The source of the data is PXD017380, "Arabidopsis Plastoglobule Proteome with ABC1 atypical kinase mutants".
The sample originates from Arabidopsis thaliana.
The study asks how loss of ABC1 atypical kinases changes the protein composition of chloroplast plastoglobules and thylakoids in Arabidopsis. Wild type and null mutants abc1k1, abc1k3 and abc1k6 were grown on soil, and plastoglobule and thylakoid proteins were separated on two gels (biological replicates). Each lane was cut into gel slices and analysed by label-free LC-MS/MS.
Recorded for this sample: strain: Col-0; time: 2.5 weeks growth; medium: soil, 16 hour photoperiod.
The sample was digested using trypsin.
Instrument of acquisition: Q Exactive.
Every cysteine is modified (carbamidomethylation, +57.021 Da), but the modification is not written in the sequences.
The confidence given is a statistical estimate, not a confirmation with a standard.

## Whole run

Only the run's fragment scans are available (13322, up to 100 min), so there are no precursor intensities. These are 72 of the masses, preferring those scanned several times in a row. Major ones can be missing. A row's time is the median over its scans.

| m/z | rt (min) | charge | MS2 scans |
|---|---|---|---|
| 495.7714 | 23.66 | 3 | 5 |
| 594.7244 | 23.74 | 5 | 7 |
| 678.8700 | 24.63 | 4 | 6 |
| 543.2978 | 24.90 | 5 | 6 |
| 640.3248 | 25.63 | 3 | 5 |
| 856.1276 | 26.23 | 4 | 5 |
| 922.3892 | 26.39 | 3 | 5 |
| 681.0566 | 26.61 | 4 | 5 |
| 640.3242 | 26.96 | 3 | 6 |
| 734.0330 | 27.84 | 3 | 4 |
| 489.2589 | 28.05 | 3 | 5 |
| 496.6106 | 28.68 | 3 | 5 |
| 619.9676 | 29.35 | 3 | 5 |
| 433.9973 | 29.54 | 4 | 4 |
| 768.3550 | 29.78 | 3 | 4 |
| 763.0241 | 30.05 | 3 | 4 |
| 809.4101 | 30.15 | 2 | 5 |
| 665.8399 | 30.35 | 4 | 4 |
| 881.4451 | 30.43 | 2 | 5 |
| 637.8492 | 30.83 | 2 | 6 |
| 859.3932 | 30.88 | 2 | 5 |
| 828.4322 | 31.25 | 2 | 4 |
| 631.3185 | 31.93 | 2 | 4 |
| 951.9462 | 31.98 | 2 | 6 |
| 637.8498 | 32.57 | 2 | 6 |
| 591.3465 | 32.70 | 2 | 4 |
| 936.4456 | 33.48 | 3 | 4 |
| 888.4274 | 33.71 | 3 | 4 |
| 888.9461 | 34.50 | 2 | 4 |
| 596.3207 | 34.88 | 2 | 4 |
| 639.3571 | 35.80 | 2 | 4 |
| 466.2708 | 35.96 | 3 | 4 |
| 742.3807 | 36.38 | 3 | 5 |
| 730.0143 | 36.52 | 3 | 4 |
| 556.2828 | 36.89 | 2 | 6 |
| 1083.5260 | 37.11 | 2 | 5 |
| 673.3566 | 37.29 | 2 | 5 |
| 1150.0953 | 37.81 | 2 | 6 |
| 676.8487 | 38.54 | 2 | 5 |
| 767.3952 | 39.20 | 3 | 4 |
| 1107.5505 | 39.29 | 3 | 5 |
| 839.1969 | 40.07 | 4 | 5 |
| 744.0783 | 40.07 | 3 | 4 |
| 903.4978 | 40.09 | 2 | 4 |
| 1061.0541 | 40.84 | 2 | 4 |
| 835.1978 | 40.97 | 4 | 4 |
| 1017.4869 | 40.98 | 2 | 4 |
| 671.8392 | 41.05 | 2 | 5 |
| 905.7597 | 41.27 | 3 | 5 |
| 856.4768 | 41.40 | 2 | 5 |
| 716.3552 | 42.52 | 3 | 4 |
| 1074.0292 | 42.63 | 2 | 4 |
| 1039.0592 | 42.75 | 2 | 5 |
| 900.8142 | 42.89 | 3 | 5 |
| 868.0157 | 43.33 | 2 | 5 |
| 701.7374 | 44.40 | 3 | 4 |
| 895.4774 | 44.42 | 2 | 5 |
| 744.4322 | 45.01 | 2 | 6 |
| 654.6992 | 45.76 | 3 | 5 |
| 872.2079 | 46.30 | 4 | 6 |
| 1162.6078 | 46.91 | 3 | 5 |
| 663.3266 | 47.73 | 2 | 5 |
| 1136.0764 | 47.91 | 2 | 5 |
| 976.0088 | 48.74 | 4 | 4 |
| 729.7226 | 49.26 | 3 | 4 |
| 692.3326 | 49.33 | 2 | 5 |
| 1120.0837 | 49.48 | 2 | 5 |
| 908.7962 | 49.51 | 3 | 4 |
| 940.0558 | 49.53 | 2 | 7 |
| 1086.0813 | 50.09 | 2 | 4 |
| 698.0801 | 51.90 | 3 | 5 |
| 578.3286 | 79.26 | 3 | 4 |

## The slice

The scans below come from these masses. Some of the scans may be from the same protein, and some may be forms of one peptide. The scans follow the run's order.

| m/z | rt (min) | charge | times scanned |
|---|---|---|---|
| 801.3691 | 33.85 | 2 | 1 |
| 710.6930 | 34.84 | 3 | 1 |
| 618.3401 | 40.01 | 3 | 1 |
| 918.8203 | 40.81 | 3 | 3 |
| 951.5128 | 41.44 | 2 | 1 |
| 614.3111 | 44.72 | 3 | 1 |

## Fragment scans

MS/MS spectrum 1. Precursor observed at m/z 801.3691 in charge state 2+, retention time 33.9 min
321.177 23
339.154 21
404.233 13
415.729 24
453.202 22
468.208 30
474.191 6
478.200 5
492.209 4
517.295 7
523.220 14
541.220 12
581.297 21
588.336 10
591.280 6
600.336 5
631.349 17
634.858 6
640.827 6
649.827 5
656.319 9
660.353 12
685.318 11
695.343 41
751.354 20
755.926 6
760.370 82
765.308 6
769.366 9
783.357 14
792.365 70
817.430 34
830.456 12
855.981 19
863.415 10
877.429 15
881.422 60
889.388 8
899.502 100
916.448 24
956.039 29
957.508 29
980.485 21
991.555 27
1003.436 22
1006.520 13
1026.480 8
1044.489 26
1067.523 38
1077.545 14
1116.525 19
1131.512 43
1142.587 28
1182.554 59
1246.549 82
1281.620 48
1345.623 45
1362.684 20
What each peak is:
y3 +SSK: 321.177
y4 +M(ox): 468.208
y5 +L: 581.297
y6 +N: 695.343
y7 +W: 881.422
y8 +Y: 1044.489
y9 +S: 1131.512
y10 +D: 1246.549
y11 +V: 1345.623
y7-H2O: 863.415
y8-CH4SO: 980.485
y8-H2O: 1026.480
y9-CH4SO: 1067.523
y10-CH4SO: 1182.554
y11-CH4SO: 1281.620
b4-H2O: 453.202
b5-NH3: 541.220
b7-H2O: 889.388
b8-H2O: 1003.436
b9-H2O: 1116.525
precursor-CH4SO²⁺: 769.366
precursor-H2O²⁺: 792.365
Sequence: QQVDSYWNLM(ox)SSK (very strong)

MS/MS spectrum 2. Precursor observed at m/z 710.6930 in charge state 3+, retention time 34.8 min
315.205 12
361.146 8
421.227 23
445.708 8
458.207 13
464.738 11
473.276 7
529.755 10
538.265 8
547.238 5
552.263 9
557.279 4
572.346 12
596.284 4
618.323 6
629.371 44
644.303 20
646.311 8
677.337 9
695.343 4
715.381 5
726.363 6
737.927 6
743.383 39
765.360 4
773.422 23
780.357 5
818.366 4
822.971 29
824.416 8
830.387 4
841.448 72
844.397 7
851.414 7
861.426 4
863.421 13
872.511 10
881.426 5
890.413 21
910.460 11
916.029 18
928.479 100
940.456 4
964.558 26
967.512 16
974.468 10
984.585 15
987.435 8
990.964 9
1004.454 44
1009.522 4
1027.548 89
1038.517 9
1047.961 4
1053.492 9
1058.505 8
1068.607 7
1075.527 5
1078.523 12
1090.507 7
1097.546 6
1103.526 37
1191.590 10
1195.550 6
What each peak is:
y5: 572.346
y6 +G: 629.371
y8 +PD: 841.448
y8²⁺: 421.227
y9 +S: 928.479
y9²⁺: 464.738
y10 +V: 1027.548
b5: 644.303
b6 +V: 743.383
b7 +M(ox): 890.413
b7²⁺: 445.708
b8 +N: 1004.454
b9 +V: 1103.526
b9²⁺: 552.263
y8-NH3: 824.416
y9-H2O: 910.460
y10-H2O: 1009.522
b6-NH3: 726.363
b8-CH4SO: 940.456
b8-NH3: 987.435
a6: 715.381
a9: 1075.527
int WVM(ox)N: 547.238
Sequence: DKDVWVM(ox)NVVSPDGPNTLK (very strong)

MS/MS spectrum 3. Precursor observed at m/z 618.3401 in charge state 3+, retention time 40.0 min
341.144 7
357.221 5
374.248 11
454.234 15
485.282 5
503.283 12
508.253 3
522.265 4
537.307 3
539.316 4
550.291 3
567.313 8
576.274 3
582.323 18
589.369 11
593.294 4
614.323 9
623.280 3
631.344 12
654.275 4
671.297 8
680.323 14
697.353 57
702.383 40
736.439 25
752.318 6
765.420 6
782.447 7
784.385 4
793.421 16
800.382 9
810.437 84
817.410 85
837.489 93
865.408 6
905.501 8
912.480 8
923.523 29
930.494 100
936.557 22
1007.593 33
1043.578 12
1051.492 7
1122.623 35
What each peak is:
y4: 503.283
y5 +Q: 631.344
y6 +A: 702.383
y7 +D: 817.410
y8 +L: 930.494
y9 +L: 1043.578
b6: 697.353
b7 +L: 810.437
b8 +L: 923.523
y5-NH3: 614.323
y7-NH3: 800.382
y8-H2O: 912.480
b6-NH3: 680.323
b7-NH3: 793.421
b10-H2O²⁺: 567.313
a7: 782.447
int PENL: 454.234
Sequence: DLKPENLLLDAQENLK (strong)
Probable second peptide in the scan: SVWLEDAFDR (2+), giving y4 508.253, y5 623.280, y7 865.408, y8 1051.492

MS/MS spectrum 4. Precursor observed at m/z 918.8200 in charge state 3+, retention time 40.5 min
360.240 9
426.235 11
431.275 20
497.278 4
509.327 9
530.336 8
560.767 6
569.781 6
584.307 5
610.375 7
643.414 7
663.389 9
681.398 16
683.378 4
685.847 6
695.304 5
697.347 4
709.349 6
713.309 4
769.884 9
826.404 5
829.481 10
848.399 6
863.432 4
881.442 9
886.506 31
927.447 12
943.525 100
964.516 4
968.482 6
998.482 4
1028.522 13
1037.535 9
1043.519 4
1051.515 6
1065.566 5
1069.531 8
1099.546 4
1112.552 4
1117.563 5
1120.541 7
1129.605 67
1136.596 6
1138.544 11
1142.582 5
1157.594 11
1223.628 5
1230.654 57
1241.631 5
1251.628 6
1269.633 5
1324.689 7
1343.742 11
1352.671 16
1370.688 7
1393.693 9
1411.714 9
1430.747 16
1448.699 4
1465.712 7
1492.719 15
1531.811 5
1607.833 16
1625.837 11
What each peak is: none made
Sequence: not identified

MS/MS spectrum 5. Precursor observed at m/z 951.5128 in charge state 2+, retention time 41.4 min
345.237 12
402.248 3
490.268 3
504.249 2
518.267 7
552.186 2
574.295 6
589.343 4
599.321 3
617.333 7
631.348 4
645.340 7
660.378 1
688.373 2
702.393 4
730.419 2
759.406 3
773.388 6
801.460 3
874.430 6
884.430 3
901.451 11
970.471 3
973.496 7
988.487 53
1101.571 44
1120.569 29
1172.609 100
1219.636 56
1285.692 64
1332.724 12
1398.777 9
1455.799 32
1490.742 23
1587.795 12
What each peak is:
y6: 574.295
y7 +A: 645.340
y8 +Q: 773.388
y9 +Q: 901.451
y10 +S: 988.487
y11 +L: 1101.571
y12 +A: 1172.609
y13 +I: 1285.692
y14 +L: 1398.777
y15 +G: 1455.799
b5: 504.249
b6 +L: 617.333
b7 +I: 730.419
b8 +A: 801.460
y9-NH3: 884.430
y10-H2O: 970.471
b6-H2O: 599.321
Sequence: VAEFGLIALSQQAGGDGLR (very strong)

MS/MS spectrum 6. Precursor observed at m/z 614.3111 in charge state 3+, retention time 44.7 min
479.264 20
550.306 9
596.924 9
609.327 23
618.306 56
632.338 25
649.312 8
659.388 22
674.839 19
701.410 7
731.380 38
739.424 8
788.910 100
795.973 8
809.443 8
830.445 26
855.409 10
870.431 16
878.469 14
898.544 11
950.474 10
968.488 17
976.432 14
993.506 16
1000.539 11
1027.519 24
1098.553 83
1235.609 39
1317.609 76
What each peak is:
y5: 609.327
y7 +SI: 809.443
y8 +W(diox): 1027.519
y9 +A: 1098.553
y10 +H: 1235.609
y10²⁺: 618.306
y11²⁺ +L: 674.839
y12²⁺ +L: 731.380
y13²⁺ +D: 788.910
y14²⁺ +Y: 870.431
int DLLH: 479.264
Sequence: TYDLLHAW(diox)SIFSDIK (strong)

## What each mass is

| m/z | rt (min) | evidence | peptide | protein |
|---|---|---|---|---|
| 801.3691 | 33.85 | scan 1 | QQVDSYWNLM(ox)SSK | At1g04430 |
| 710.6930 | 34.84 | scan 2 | DKDVWVM(ox)NVVSPDGPNTLK | At1g04430 |
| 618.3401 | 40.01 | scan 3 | DLKPENLLLDAQENLK | ATC401 |
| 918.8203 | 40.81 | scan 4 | unknown | - |
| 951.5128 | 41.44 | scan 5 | VAEFGLIALSQQAGGDGLR | ATC401 |
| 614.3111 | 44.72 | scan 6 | TYDLLHAW(diox)SIFSDIK | At1g04430 |

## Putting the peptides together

- Scans 1, 2 and 6: 3 peptides of Probable methyltransferase PMT8 (At1g04430, Q940J9). These scans cover residues 442-454, 479-497 and 521-535 of its 623 residues.
- Scans 3 and 5: 2 peptides of Pentatricopeptide repeat-containing protein At5g21222 (ATC401, Q8S9D1). These scans cover residues 136-170 of its 831 residues.